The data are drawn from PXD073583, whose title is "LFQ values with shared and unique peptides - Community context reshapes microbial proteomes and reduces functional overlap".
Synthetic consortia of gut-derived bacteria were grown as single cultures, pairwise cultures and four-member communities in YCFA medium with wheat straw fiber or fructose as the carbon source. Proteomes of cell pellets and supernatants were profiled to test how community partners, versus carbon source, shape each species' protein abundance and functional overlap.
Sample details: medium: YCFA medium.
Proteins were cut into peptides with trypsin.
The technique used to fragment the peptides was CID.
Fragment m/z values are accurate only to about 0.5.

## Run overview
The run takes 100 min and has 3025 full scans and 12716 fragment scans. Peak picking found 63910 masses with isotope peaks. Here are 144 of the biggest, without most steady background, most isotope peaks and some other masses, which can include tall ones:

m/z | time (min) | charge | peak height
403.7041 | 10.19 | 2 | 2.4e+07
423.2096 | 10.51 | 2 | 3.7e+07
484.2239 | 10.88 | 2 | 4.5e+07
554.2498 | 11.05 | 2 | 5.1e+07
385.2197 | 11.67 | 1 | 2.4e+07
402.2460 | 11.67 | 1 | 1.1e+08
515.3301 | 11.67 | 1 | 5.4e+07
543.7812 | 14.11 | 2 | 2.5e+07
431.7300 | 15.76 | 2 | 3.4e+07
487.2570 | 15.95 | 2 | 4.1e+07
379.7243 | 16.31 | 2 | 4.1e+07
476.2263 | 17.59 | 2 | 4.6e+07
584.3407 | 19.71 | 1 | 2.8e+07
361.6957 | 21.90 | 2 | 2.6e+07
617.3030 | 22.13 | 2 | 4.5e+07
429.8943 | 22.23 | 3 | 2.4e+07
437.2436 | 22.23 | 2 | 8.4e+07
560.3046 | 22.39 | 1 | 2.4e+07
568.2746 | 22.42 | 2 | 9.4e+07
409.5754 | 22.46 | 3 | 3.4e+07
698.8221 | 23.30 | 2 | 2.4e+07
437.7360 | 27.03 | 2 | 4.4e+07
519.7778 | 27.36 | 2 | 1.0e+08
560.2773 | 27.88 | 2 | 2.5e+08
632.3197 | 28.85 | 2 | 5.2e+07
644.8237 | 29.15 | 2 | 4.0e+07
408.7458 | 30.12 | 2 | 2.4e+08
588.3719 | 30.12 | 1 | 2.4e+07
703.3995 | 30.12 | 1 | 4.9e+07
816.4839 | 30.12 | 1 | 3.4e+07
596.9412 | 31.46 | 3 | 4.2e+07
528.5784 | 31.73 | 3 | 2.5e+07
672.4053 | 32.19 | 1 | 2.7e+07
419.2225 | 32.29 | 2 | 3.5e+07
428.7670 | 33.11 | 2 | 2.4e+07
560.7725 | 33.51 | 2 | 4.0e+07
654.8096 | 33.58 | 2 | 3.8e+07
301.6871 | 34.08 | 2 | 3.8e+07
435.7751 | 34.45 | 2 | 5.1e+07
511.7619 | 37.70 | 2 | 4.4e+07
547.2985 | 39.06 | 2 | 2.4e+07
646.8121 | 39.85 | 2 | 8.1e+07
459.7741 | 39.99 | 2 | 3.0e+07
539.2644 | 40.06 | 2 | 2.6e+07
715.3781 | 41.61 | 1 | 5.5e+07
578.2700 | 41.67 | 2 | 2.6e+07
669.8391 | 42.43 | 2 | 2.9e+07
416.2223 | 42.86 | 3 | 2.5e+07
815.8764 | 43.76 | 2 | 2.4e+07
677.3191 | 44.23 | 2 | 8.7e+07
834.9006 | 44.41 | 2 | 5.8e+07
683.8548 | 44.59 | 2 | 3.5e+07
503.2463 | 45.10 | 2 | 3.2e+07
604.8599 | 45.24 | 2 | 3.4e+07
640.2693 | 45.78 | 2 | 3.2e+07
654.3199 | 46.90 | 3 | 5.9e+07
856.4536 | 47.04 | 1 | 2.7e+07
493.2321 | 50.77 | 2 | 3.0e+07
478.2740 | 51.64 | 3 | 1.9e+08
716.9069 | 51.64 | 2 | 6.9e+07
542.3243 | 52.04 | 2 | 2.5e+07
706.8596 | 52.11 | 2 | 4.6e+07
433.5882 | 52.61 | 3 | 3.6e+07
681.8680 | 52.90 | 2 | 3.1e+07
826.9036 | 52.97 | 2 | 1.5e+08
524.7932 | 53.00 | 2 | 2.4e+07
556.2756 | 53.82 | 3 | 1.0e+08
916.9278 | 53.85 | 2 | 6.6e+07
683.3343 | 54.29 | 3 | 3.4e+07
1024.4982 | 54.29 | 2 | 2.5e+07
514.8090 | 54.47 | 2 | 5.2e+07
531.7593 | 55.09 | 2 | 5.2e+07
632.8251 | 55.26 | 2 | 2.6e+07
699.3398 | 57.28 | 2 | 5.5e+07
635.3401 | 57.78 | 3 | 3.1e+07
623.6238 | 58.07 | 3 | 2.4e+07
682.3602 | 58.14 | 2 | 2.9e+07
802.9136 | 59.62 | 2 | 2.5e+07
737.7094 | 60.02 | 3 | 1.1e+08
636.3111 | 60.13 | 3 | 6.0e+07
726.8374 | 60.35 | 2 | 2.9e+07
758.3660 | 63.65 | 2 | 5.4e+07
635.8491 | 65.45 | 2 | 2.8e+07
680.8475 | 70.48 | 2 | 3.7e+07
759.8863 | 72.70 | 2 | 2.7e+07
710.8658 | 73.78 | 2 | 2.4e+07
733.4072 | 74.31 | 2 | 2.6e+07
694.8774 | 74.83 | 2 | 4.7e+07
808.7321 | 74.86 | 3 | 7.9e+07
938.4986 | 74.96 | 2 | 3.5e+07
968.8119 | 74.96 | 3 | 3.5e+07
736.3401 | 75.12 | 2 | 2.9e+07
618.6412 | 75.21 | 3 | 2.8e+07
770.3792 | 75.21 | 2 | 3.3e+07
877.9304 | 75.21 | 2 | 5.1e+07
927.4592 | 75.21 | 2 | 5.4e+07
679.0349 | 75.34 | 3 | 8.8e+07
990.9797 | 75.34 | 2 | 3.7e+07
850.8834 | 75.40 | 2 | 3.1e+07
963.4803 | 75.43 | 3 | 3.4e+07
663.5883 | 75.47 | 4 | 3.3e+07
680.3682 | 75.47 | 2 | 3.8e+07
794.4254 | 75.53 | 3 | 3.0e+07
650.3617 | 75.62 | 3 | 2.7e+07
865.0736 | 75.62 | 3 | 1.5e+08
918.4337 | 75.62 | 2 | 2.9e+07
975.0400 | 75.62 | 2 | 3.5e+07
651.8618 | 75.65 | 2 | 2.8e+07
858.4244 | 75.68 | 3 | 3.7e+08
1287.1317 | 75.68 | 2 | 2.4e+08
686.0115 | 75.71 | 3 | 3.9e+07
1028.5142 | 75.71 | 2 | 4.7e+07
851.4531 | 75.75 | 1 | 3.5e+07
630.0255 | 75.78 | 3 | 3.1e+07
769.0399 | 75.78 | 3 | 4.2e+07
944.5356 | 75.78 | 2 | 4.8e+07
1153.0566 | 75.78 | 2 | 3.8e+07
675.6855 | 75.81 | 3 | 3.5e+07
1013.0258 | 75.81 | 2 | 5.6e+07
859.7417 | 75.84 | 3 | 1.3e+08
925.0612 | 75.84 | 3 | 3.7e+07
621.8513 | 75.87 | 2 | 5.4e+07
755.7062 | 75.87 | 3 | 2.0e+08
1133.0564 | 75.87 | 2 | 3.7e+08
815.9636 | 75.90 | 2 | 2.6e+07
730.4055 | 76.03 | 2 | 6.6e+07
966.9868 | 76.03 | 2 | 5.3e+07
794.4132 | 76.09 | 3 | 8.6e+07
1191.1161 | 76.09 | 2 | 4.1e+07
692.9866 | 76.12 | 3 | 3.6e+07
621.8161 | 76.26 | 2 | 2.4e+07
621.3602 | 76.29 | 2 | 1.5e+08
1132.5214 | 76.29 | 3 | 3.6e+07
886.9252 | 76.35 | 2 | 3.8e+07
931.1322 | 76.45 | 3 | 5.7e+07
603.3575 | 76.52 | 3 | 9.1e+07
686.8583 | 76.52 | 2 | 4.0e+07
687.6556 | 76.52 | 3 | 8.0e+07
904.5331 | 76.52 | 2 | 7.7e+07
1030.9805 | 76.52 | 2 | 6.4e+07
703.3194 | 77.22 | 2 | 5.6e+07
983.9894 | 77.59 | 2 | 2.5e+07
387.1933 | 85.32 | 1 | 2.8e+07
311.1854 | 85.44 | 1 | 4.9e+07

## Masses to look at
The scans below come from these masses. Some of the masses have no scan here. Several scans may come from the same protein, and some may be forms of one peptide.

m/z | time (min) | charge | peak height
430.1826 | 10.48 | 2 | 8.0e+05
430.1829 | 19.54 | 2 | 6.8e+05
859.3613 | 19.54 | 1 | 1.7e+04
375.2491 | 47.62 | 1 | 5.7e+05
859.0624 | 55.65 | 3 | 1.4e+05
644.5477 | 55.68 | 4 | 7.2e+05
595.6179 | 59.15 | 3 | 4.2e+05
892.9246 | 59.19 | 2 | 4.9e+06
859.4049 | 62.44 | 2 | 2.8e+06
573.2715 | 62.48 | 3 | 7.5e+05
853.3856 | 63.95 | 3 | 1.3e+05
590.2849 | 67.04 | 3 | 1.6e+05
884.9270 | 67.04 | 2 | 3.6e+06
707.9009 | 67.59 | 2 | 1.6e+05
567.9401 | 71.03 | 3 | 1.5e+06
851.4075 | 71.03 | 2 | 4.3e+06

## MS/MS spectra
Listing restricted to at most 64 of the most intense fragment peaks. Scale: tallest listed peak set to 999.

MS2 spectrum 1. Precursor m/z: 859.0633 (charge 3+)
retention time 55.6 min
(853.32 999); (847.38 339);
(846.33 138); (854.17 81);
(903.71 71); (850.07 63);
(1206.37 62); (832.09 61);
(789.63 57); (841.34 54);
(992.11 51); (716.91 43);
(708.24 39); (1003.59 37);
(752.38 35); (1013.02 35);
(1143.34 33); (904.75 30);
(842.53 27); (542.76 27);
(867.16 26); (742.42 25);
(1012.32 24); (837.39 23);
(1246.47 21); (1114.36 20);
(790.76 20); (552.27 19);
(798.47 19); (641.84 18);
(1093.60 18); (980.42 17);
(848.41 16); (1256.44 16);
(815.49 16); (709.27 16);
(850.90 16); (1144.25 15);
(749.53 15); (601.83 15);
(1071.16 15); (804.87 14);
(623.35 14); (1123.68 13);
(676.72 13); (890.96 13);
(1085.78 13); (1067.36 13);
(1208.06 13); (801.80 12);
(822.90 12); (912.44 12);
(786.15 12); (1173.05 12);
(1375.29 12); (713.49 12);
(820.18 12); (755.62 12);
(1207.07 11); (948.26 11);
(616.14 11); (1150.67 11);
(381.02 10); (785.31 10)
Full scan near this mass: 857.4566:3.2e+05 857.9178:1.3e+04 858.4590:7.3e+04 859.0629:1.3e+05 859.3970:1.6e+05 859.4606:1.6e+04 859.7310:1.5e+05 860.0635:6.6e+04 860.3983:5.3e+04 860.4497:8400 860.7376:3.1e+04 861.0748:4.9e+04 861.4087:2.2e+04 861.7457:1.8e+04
Proposed peptide: QSDFDHKQDM[+15.9949]ALYLDEAYLEK, high, 99%
Assignments: 752.38 [y6] | 867.16 [y7] | 1143.34 [y9] | 992.11 [y16²⁺] | 716.91 [b12²⁺] | 1012.32 [b17²⁺] | 846.33 [b14-NH3²⁺ or b14-H2O²⁺] | 853.32 [precursor-H2O³⁺] | 1144.25 [y9 isotope]

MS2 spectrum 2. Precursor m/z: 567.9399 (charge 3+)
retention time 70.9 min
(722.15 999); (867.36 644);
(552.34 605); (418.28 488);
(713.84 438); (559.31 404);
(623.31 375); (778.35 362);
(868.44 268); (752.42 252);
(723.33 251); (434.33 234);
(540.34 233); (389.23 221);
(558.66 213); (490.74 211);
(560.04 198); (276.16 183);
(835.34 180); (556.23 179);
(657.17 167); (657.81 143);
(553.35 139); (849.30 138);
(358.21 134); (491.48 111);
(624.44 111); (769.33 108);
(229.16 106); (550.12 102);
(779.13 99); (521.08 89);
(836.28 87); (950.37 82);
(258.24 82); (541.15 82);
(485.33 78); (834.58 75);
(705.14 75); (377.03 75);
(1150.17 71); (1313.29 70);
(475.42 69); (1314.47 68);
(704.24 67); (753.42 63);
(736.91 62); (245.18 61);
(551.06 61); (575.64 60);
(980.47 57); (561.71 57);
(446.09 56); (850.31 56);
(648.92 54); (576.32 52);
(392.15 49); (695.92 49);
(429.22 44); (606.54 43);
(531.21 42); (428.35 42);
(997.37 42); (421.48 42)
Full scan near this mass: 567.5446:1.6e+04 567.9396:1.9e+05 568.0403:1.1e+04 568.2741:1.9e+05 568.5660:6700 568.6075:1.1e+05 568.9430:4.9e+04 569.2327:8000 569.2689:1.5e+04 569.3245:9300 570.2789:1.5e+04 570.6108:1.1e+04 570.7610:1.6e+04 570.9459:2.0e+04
Proposed peptide: QDMALYLDEAYLEK, high, 99%
Assignments: 276.16 [y2] | 389.23 [y3] | 552.34 [y4] | 623.31 [y5] | 752.42 [y6] | 867.36 [y7] | 434.33 [y7²⁺] | 980.47 [y8] | 490.74 [y8²⁺] | 446.09 [b4] | 559.31 [b5] | 722.15 [b6] | 835.34 [b7] | 418.28 [b7²⁺] | 950.37 [b8] | 540.34 [b9²⁺] | 657.17 [b11²⁺] | 713.84 [b12²⁺] | 778.35 [b13²⁺] | 429.22 [b4-NH3] | 704.24 [b6-H2O] | 769.33 [b13-H2O²⁺] | 553.35 [y4 isotope] | 624.44 [y5 isotope] | 723.33 [b6 isotope] | 753.42 [y6 isotope] | 836.28 [b7 isotope] | 868.44 [y7 isotope]

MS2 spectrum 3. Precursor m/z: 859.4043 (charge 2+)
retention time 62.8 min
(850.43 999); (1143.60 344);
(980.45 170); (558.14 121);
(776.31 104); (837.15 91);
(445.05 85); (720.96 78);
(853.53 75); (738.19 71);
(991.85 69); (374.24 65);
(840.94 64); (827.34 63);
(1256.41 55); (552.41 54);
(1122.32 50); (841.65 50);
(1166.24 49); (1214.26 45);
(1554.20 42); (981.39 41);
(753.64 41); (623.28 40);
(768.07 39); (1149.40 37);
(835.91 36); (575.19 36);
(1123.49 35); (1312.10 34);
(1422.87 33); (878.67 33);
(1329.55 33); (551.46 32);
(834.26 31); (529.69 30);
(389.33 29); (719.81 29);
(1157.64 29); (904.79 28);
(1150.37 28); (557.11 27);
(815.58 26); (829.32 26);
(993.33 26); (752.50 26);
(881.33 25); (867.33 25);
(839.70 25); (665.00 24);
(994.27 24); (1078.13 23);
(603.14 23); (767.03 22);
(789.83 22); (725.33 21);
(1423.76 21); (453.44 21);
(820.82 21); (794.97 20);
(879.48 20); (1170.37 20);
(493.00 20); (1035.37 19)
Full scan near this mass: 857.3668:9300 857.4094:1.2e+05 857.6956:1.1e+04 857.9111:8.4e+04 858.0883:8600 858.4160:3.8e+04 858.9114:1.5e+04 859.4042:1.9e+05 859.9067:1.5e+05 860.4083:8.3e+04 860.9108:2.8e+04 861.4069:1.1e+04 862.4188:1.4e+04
Against scan 2, this peptide measures about 16.00 Da heavier. Recurring here: that scan's y3, y4, y5, y6, y7 and y8. Shifted by that mass: scan 2's b5 to 575.19, b6 to 738.19.
Proposed peptide: QDM[+15.9949]ALYLDEAYLEK, high, 99%
Assignments: 389.33 [y3] | 552.41 [y4] | 623.28 [y5] | 752.50 [y6] | 867.33 [y7] | 980.45 [y8] | 1143.60 [y9] | 575.19 [b5] | 738.19 [b6] | 1329.55 [b11] | 374.24 [b3-NH3] | 445.05 [b4-NH3] | 557.11 [b5-H2O] | 558.14 [b5-NH3] | 834.26 [b7-NH3] | 1149.40 [b10-NH3] | 850.43 [precursor-H2O²⁺] | 981.39 [y8 isotope] | 1150.37 [b10-NH3 isotope]

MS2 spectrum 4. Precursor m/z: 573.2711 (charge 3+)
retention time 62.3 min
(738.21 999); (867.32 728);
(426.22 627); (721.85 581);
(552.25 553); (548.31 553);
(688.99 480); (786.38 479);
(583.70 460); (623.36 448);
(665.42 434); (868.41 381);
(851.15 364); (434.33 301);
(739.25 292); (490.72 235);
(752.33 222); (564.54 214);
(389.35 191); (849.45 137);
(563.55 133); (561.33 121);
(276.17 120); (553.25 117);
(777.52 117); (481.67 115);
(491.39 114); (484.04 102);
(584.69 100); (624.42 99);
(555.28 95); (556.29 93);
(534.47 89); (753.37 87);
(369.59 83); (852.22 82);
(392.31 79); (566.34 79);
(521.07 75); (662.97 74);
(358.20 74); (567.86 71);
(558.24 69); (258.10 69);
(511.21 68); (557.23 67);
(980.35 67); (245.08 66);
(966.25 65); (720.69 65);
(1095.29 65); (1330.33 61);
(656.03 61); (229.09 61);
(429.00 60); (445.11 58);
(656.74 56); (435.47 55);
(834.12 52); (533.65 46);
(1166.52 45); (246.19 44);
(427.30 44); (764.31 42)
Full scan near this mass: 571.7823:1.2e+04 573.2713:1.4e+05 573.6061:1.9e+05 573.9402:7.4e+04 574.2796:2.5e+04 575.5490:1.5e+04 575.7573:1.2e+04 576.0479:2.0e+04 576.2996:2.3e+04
Same neutral mass as scan 3, at another charge and at about the same time. The peaks in common include that scan's y3, y4, y5, y6, y7 and y8.
Proposed peptide: QDM[+15.9949]ALYLDEAYLEK, high, 99%
Assignments: 276.17 [y2] | 389.35 [y3] | 552.25 [y4] | 623.36 [y5] | 752.33 [y6] | 867.32 [y7] | 434.33 [y7²⁺] | 980.35 [y8] | 490.72 [y8²⁺] | 369.59 [b6²⁺] | 851.15 [b7] | 426.22 [b7²⁺] | 966.25 [b8] | 484.04 [b8²⁺] | 1095.29 [b9] | 548.31 [b9²⁺] | 1166.52 [b10] | 583.70 [b10²⁺] | 665.42 [b11²⁺] | 721.85 [b12²⁺] | 786.38 [b13²⁺] | 258.10 [y2-H2O] | 849.45 [y7-H2O] | 481.67 [y8-H2O²⁺] | 445.11 [b4-NH3] | 558.24 [b5-NH3] | 777.52 [b13-H2O²⁺] | 563.55 [y9-H2O²⁺ or y9-NH3²⁺] | 738.21 [b6 or y12²⁺] | 553.25 [y4 isotope] | 624.42 [y5 isotope] | 753.37 [y6 isotope] | 852.22 [b7 isotope] | 868.41 [y7 isotope]

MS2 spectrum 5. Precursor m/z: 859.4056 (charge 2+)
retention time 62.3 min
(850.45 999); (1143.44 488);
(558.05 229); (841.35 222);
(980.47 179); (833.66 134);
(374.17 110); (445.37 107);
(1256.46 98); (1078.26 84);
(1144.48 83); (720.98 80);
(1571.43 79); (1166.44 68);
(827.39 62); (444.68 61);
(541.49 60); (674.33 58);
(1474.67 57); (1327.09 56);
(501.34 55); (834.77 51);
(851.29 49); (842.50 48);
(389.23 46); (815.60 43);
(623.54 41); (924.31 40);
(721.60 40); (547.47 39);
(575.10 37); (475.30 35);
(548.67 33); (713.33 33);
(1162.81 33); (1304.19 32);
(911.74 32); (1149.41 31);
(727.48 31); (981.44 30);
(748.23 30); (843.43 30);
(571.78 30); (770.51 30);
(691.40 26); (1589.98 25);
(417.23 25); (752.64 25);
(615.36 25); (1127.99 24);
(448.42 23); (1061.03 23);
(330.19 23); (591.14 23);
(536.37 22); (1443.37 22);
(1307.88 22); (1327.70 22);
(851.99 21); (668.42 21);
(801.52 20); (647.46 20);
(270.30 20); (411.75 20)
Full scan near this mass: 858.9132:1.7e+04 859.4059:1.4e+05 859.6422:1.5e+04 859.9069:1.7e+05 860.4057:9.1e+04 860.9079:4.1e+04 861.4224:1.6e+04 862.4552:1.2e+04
The same precursor as scan 3 and at about the same time. The peaks in common include scan 3's b5, y3, y8 and y9.
Proposed peptide: QDM[+15.9949]ALYLDEAYLEK, high, 99%
Assignments: 389.23 [y3] | 980.47 [y8] | 1143.44 [y9] | 1256.46 [y10] | 1327.70 [y11] | 1474.67 [y12] | 575.10 [b5] | 1166.44 [b10] | 374.17 [b3-NH3] | 558.05 [b5-NH3] | 1078.26 [b9-NH3] | 1149.41 [b10-NH3] | 850.45 [precursor-H2O²⁺] | 981.44 [y8 isotope] | 1144.48 [y9 isotope]

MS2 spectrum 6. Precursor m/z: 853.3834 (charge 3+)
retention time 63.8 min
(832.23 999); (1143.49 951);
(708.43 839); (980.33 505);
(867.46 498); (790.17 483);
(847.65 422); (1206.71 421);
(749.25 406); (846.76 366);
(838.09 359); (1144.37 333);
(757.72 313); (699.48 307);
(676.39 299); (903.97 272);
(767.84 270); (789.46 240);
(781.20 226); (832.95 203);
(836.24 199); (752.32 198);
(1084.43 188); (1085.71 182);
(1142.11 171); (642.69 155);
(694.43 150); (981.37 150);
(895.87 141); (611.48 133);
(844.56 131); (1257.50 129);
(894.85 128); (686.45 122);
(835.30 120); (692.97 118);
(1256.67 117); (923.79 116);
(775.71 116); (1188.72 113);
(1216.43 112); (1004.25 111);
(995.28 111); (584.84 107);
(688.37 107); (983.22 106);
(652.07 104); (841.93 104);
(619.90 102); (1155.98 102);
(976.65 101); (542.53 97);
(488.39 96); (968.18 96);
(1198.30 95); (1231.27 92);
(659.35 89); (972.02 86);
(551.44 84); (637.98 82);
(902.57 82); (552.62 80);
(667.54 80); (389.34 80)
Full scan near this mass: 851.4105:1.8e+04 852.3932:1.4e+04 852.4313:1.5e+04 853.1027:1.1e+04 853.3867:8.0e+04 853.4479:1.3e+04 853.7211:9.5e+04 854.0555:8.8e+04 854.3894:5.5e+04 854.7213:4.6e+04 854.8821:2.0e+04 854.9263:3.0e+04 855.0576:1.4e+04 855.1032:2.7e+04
Relative to scan 1, the neutral mass is about 17.04 Da lighter. The peaks in common include scan 1's y6, y7 and y9. Shifted by that mass, divided by the ion's charge: scan 1's b12²⁺ to 708.43.
Proposed peptide: [-17.0265]-QSDFDHKQDM[+15.9949]ALYLDEAYLEK, high, 99%
Assignments: 389.34 [y3] | 752.32 [y6] | 867.46 [y7] | 980.33 [y8] | 1143.49 [y9] | 1256.67 [y10] | 749.25 [y18³⁺] | 1084.43 [b9] | 708.43 [b12²⁺] | 790.17 [b13²⁺] | 846.76 [b14²⁺] | 903.97 [b15²⁺] | 1085.71 [b18²⁺] | 1142.11 [b19²⁺] | 1206.71 [b20²⁺] | 642.69 [b11-H2O²⁺] | 699.48 [b12-H2O²⁺] | 894.85 [b15-H2O²⁺] | 847.65 [precursor-H2O³⁺] | 981.37 [y8 isotope] | 1144.37 [y9 isotope]

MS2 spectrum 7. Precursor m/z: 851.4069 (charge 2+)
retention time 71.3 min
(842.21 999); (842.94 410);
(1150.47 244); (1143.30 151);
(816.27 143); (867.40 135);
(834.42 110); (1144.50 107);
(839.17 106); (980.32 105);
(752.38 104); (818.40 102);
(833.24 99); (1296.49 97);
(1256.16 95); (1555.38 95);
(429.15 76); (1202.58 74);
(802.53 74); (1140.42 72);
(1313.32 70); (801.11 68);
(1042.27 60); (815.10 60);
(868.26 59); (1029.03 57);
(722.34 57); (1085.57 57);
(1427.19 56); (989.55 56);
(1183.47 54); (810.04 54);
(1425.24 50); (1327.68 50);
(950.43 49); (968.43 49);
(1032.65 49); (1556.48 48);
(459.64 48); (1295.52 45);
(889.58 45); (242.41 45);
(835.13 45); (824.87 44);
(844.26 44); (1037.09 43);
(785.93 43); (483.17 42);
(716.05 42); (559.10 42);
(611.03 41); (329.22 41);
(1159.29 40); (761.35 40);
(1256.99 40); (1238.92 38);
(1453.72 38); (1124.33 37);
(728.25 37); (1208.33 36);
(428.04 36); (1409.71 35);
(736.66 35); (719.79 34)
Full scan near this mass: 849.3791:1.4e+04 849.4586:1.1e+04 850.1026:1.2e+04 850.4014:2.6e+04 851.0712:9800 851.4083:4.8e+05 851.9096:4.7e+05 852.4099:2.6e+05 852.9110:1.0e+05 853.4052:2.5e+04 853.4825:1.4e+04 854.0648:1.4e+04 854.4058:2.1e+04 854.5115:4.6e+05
Same neutral mass as scan 2, at another charge and at about the same time. Shared peaks include that scan's b5, b7, b8, y6, y7 and y8.
Proposed peptide: QDMALYLDEAYLEK, high, 99%
Assignments: 752.38 [y6] | 867.40 [y7] | 980.32 [y8] | 1143.30 [y9] | 1256.16 [y10] | 1327.68 [y11] | 559.10 [b5] | 835.13 [b7] | 950.43 [b8] | 1150.47 [b10] | 1313.32 [b11] | 1555.38 [b13] | 428.04 [b4-H2O] | 429.15 [b4-NH3] | 1295.52 [b11-H2O] | 1296.49 [b11-NH3] | 842.21 [precursor-H2O²⁺] | 868.26 [y7 isotope] | 1144.50 [y9 isotope] | 1256.99 [y10 isotope]

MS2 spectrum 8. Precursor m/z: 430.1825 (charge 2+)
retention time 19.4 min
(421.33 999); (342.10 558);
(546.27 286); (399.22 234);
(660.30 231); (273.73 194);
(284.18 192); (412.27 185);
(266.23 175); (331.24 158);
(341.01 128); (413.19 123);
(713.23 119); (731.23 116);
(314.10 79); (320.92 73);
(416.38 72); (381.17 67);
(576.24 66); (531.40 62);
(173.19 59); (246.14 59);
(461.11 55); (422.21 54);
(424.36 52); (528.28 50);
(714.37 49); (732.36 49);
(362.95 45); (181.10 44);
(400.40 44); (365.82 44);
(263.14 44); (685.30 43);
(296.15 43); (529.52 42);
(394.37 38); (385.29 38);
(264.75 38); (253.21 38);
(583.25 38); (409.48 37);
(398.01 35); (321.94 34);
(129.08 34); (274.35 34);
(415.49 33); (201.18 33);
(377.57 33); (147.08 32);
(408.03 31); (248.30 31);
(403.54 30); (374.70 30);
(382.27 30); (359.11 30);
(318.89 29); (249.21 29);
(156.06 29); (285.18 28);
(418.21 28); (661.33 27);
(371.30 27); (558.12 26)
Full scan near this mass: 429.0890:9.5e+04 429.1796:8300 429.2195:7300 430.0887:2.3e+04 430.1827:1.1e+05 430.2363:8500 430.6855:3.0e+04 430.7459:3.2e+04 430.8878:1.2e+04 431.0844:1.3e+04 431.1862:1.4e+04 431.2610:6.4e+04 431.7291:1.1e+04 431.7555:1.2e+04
Proposed peptide: [-17.0265]-QSDFDHK, high, 99%
Assignments: 147.08 [y1] | 284.18 [y2] | 399.22 [y3] | 546.27 [y4] | 273.73 [y4²⁺] | 331.24 [y5²⁺] | 314.10 [b3] | 461.11 [b4] | 576.24 [b5] | 713.23 [b6] | 129.08 [y1-H2O] | 266.23 [y2-H2O] | 381.17 [y3-H2O] | 528.28 [y4-H2O] | 731.23 [y6-NH3] | 181.10 [b2-H2O] | 296.15 [b3-H2O] | 558.12 [b5-H2O] | 421.33 [precursor-H2O²⁺] | 400.40 [y3 isotope] | 714.37 [b6 isotope] | 732.36 [y6-NH3 isotope]

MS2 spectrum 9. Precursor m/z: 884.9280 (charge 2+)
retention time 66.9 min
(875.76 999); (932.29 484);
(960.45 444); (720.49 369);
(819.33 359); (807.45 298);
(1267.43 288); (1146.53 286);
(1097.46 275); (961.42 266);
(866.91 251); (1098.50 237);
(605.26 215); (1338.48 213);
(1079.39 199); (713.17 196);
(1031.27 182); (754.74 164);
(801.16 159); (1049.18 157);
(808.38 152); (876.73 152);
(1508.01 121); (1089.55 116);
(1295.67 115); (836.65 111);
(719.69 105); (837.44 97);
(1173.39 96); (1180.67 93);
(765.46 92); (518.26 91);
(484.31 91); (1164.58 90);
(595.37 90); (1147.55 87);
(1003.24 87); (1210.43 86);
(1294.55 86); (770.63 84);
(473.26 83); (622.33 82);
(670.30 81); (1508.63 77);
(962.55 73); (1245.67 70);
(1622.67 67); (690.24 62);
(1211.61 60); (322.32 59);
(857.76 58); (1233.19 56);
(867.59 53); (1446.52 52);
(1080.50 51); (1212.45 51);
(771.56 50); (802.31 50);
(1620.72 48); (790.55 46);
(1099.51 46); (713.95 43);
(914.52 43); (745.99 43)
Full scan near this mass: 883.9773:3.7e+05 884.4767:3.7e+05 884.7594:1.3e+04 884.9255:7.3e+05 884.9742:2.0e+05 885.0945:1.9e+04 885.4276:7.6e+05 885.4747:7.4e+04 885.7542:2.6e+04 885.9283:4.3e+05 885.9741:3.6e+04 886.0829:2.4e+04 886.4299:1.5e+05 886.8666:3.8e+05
Proposed peptide: EMGLASTFIVDSGAENK, high, 99%
Assignments: 518.26 [y5] | 605.26 [y6] | 720.49 [y7] | 819.33 [y8] | 932.29 [y9] | 1079.39 [y10] | 1180.67 [y11] | 1267.43 [y12] | 1338.48 [y13] | 754.74 [y15²⁺] | 690.24 [b7] | 1049.18 [b10] | 1164.58 [b11] | 801.16 [y8-H2O] | 1031.27 [b10-H2O] | 1146.53 [b11-H2O] | 875.76 [precursor-H2O²⁺] | 1080.50 [y10 isotope] | 1147.55 [b11-H2O isotope]

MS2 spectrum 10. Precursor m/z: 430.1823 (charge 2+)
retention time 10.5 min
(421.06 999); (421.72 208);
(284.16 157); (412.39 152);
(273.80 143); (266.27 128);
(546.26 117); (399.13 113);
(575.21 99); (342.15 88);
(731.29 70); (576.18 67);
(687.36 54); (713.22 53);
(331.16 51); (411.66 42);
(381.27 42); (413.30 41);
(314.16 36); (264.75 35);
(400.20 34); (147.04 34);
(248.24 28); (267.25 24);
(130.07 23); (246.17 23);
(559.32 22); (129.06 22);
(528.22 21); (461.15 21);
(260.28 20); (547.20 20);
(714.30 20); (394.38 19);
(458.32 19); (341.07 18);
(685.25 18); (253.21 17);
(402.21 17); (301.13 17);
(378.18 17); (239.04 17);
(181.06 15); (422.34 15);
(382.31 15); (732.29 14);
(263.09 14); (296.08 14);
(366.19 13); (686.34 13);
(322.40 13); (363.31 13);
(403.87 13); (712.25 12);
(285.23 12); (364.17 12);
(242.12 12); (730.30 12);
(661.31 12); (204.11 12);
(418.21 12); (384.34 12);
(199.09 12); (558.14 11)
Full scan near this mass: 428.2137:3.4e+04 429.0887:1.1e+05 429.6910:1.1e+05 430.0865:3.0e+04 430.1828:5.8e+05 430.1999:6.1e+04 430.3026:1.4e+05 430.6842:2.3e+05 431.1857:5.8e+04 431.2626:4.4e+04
Same precursor as scan 8, but 9 min earlier. The peaks in common include that scan's b5, b6, y1, y2, y3, y4, y4²⁺ and y5²⁺.
Proposed peptide: [-17.0265]-QSDFDHK, high, 99%
Assignments: 147.04 [y1] | 284.16 [y2] | 399.13 [y3] | 546.26 [y4] | 273.80 [y4²⁺] | 331.16 [y5²⁺] | 314.16 [b3] | 461.15 [b4] | 576.18 [b5] | 713.22 [b6] | 129.06 [y1-H2O] | 130.07 [y1-NH3] | 266.27 [y2-H2O] | 381.27 [y3-H2O] | 528.22 [y4-H2O] | 731.29 [y6-NH3] | 421.06 [precursor-H2O²⁺] | 382.31 [y3-H2O isotope] | 400.20 [y3 isotope] | 547.20 [y4 isotope] | 714.30 [b6 isotope] | 732.29 [y6-NH3 isotope]

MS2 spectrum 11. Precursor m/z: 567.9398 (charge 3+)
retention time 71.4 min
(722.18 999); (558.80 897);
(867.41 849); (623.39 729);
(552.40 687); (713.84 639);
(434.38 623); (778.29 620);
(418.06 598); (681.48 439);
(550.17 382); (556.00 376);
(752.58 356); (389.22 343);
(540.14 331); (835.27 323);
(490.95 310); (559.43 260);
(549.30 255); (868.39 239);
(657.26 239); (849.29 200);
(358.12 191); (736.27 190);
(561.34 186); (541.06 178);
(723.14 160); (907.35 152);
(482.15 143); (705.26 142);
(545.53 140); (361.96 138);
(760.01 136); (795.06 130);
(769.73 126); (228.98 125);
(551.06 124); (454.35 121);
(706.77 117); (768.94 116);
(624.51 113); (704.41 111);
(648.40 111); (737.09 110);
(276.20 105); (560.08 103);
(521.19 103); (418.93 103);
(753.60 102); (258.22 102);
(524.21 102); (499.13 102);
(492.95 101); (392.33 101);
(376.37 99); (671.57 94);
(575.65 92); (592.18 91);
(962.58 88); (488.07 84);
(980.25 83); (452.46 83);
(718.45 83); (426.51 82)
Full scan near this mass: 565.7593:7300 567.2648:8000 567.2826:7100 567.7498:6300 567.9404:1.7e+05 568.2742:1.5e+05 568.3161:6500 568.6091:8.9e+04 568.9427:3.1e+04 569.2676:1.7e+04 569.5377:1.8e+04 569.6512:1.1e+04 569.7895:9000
Same precursor as scan 2. Recurring here: scan 2's y2, y3, y4, y5, y6, y7, y7²⁺ and y8²⁺.
Proposed peptide: QDMALYLDEAYLEK, high, 99%
Assignments: 276.20 [y2] | 389.22 [y3] | 552.40 [y4] | 623.39 [y5] | 752.58 [y6] | 867.41 [y7] | 434.38 [y7²⁺] | 490.95 [y8²⁺] | 559.43 [b5] | 722.18 [b6] | 835.27 [b7] | 418.06 [b7²⁺] | 540.14 [b9²⁺] | 657.26 [b11²⁺] | 713.84 [b12²⁺] | 778.29 [b13²⁺] | 358.12 [b3-NH3] | 624.51 [y5 isotope] | 723.14 [b6 isotope] | 753.60 [y6 isotope] | 868.39 [y7 isotope]

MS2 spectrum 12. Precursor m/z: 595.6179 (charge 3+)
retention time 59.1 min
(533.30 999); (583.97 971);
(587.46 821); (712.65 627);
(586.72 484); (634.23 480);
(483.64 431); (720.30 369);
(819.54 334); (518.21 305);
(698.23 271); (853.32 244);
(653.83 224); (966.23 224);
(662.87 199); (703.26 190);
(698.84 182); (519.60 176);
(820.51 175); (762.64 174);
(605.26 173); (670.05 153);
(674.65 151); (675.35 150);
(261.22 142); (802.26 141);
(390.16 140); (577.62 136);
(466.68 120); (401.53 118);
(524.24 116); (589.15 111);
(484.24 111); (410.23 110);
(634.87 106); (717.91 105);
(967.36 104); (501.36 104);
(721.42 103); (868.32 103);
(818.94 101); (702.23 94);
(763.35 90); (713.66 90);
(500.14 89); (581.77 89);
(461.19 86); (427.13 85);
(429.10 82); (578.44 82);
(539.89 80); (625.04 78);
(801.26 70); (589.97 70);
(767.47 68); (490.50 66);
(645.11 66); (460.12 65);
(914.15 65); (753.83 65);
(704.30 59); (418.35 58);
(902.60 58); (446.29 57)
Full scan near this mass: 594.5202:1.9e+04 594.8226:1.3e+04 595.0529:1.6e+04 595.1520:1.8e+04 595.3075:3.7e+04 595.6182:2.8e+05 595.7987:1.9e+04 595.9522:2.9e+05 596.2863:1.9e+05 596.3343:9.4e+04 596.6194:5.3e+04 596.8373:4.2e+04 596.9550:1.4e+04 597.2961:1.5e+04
Proposed peptide: EM[+15.9949]GLASTFIVDSGAENK, high, 99%
Assignments: 261.22 [y2] | 390.16 [y3] | 461.19 [y4] | 720.30 [y7] | 410.23 [y8²⁺] | 466.68 [y9²⁺] | 670.05 [y13²⁺] | 853.32 [b8] | 427.13 [b8²⁺] | 483.64 [b9²⁺] | 533.30 [b10²⁺] | 662.87 [b13²⁺] | 698.23 [b14²⁺] | 703.26 [y7-NH3] | 801.26 [y8-H2O] | 418.35 [b8-H2O²⁺] | 524.24 [b10-H2O²⁺] | 653.83 [b13-H2O²⁺] | 753.83 [b15-H2O²⁺] | 500.14 [b5-H2O or y5-H2O] | 518.21 [y5 or b5] | 581.77 [b11-H2O²⁺ or y11-H2O²⁺] | 605.26 [y6 or b6] | 634.23 [b12²⁺ or y12²⁺] | 704.30 [y7-NH3 isotope] | 721.42 [y7 isotope]

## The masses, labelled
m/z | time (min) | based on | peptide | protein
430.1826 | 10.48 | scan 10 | [-17.0265]-QSDFDHK | Leucyl aminopeptidase (Aminopeptidase T) (A0A1M5QEV9)
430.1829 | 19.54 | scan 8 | [-17.0265]-QSDFDHK | Leucyl aminopeptidase (Aminopeptidase T) (A0A1M5QEV9)
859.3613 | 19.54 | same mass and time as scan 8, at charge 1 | [-17.0265]-QSDFDHK | Leucyl aminopeptidase (Aminopeptidase T) (A0A1M5QEV9)
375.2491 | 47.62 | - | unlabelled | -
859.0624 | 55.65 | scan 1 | QSDFDHKQDM[+15.9949]ALYLDEAYLEK | Leucyl aminopeptidase (Aminopeptidase T) (A0A1M5QEV9)
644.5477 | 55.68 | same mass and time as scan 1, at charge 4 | QSDFDHKQDM[+15.9949]ALYLDEAYLEK | Leucyl aminopeptidase (Aminopeptidase T) (A0A1M5QEV9)
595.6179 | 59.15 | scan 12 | EM[+15.9949]GLASTFIVDSGAENK | Leucyl aminopeptidase (Aminopeptidase T) (A0A1M5QEV9)
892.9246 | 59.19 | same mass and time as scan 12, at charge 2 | EM[+15.9949]GLASTFIVDSGAENK | Leucyl aminopeptidase (Aminopeptidase T) (A0A1M5QEV9)
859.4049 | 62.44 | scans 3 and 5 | QDM[+15.9949]ALYLDEAYLEK | Leucyl aminopeptidase (Aminopeptidase T) (A0A1M5QEV9)
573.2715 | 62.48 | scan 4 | QDM[+15.9949]ALYLDEAYLEK | Leucyl aminopeptidase (Aminopeptidase T) (A0A1M5QEV9)
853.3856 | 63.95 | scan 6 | [-17.0265]-QSDFDHKQDM[+15.9949]ALYLDEAYLEK | Leucyl aminopeptidase (Aminopeptidase T) (A0A1M5QEV9)
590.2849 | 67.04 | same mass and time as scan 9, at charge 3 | EMGLASTFIVDSGAENK | Leucyl aminopeptidase (Aminopeptidase T) (A0A1M5QEV9)
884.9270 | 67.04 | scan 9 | EMGLASTFIVDSGAENK | Leucyl aminopeptidase (Aminopeptidase T) (A0A1M5QEV9)
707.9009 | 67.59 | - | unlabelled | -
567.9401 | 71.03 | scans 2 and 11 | QDMALYLDEAYLEK | Leucyl aminopeptidase (Aminopeptidase T) (A0A1M5QEV9)
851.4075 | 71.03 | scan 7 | QDMALYLDEAYLEK | Leucyl aminopeptidase (Aminopeptidase T) (A0A1M5QEV9)

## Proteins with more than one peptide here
- Scans 1, 2, 3, 4, 5, 6, 7, 8, 9, 10, 11 and 12: 4 peptides of Leucyl aminopeptidase (Aminopeptidase T) (SAMN02745229_00281, A0A1M5QEV9, Butyrivibrio fibrisolvens). These scans cover residues 267-304 of its 666 residues.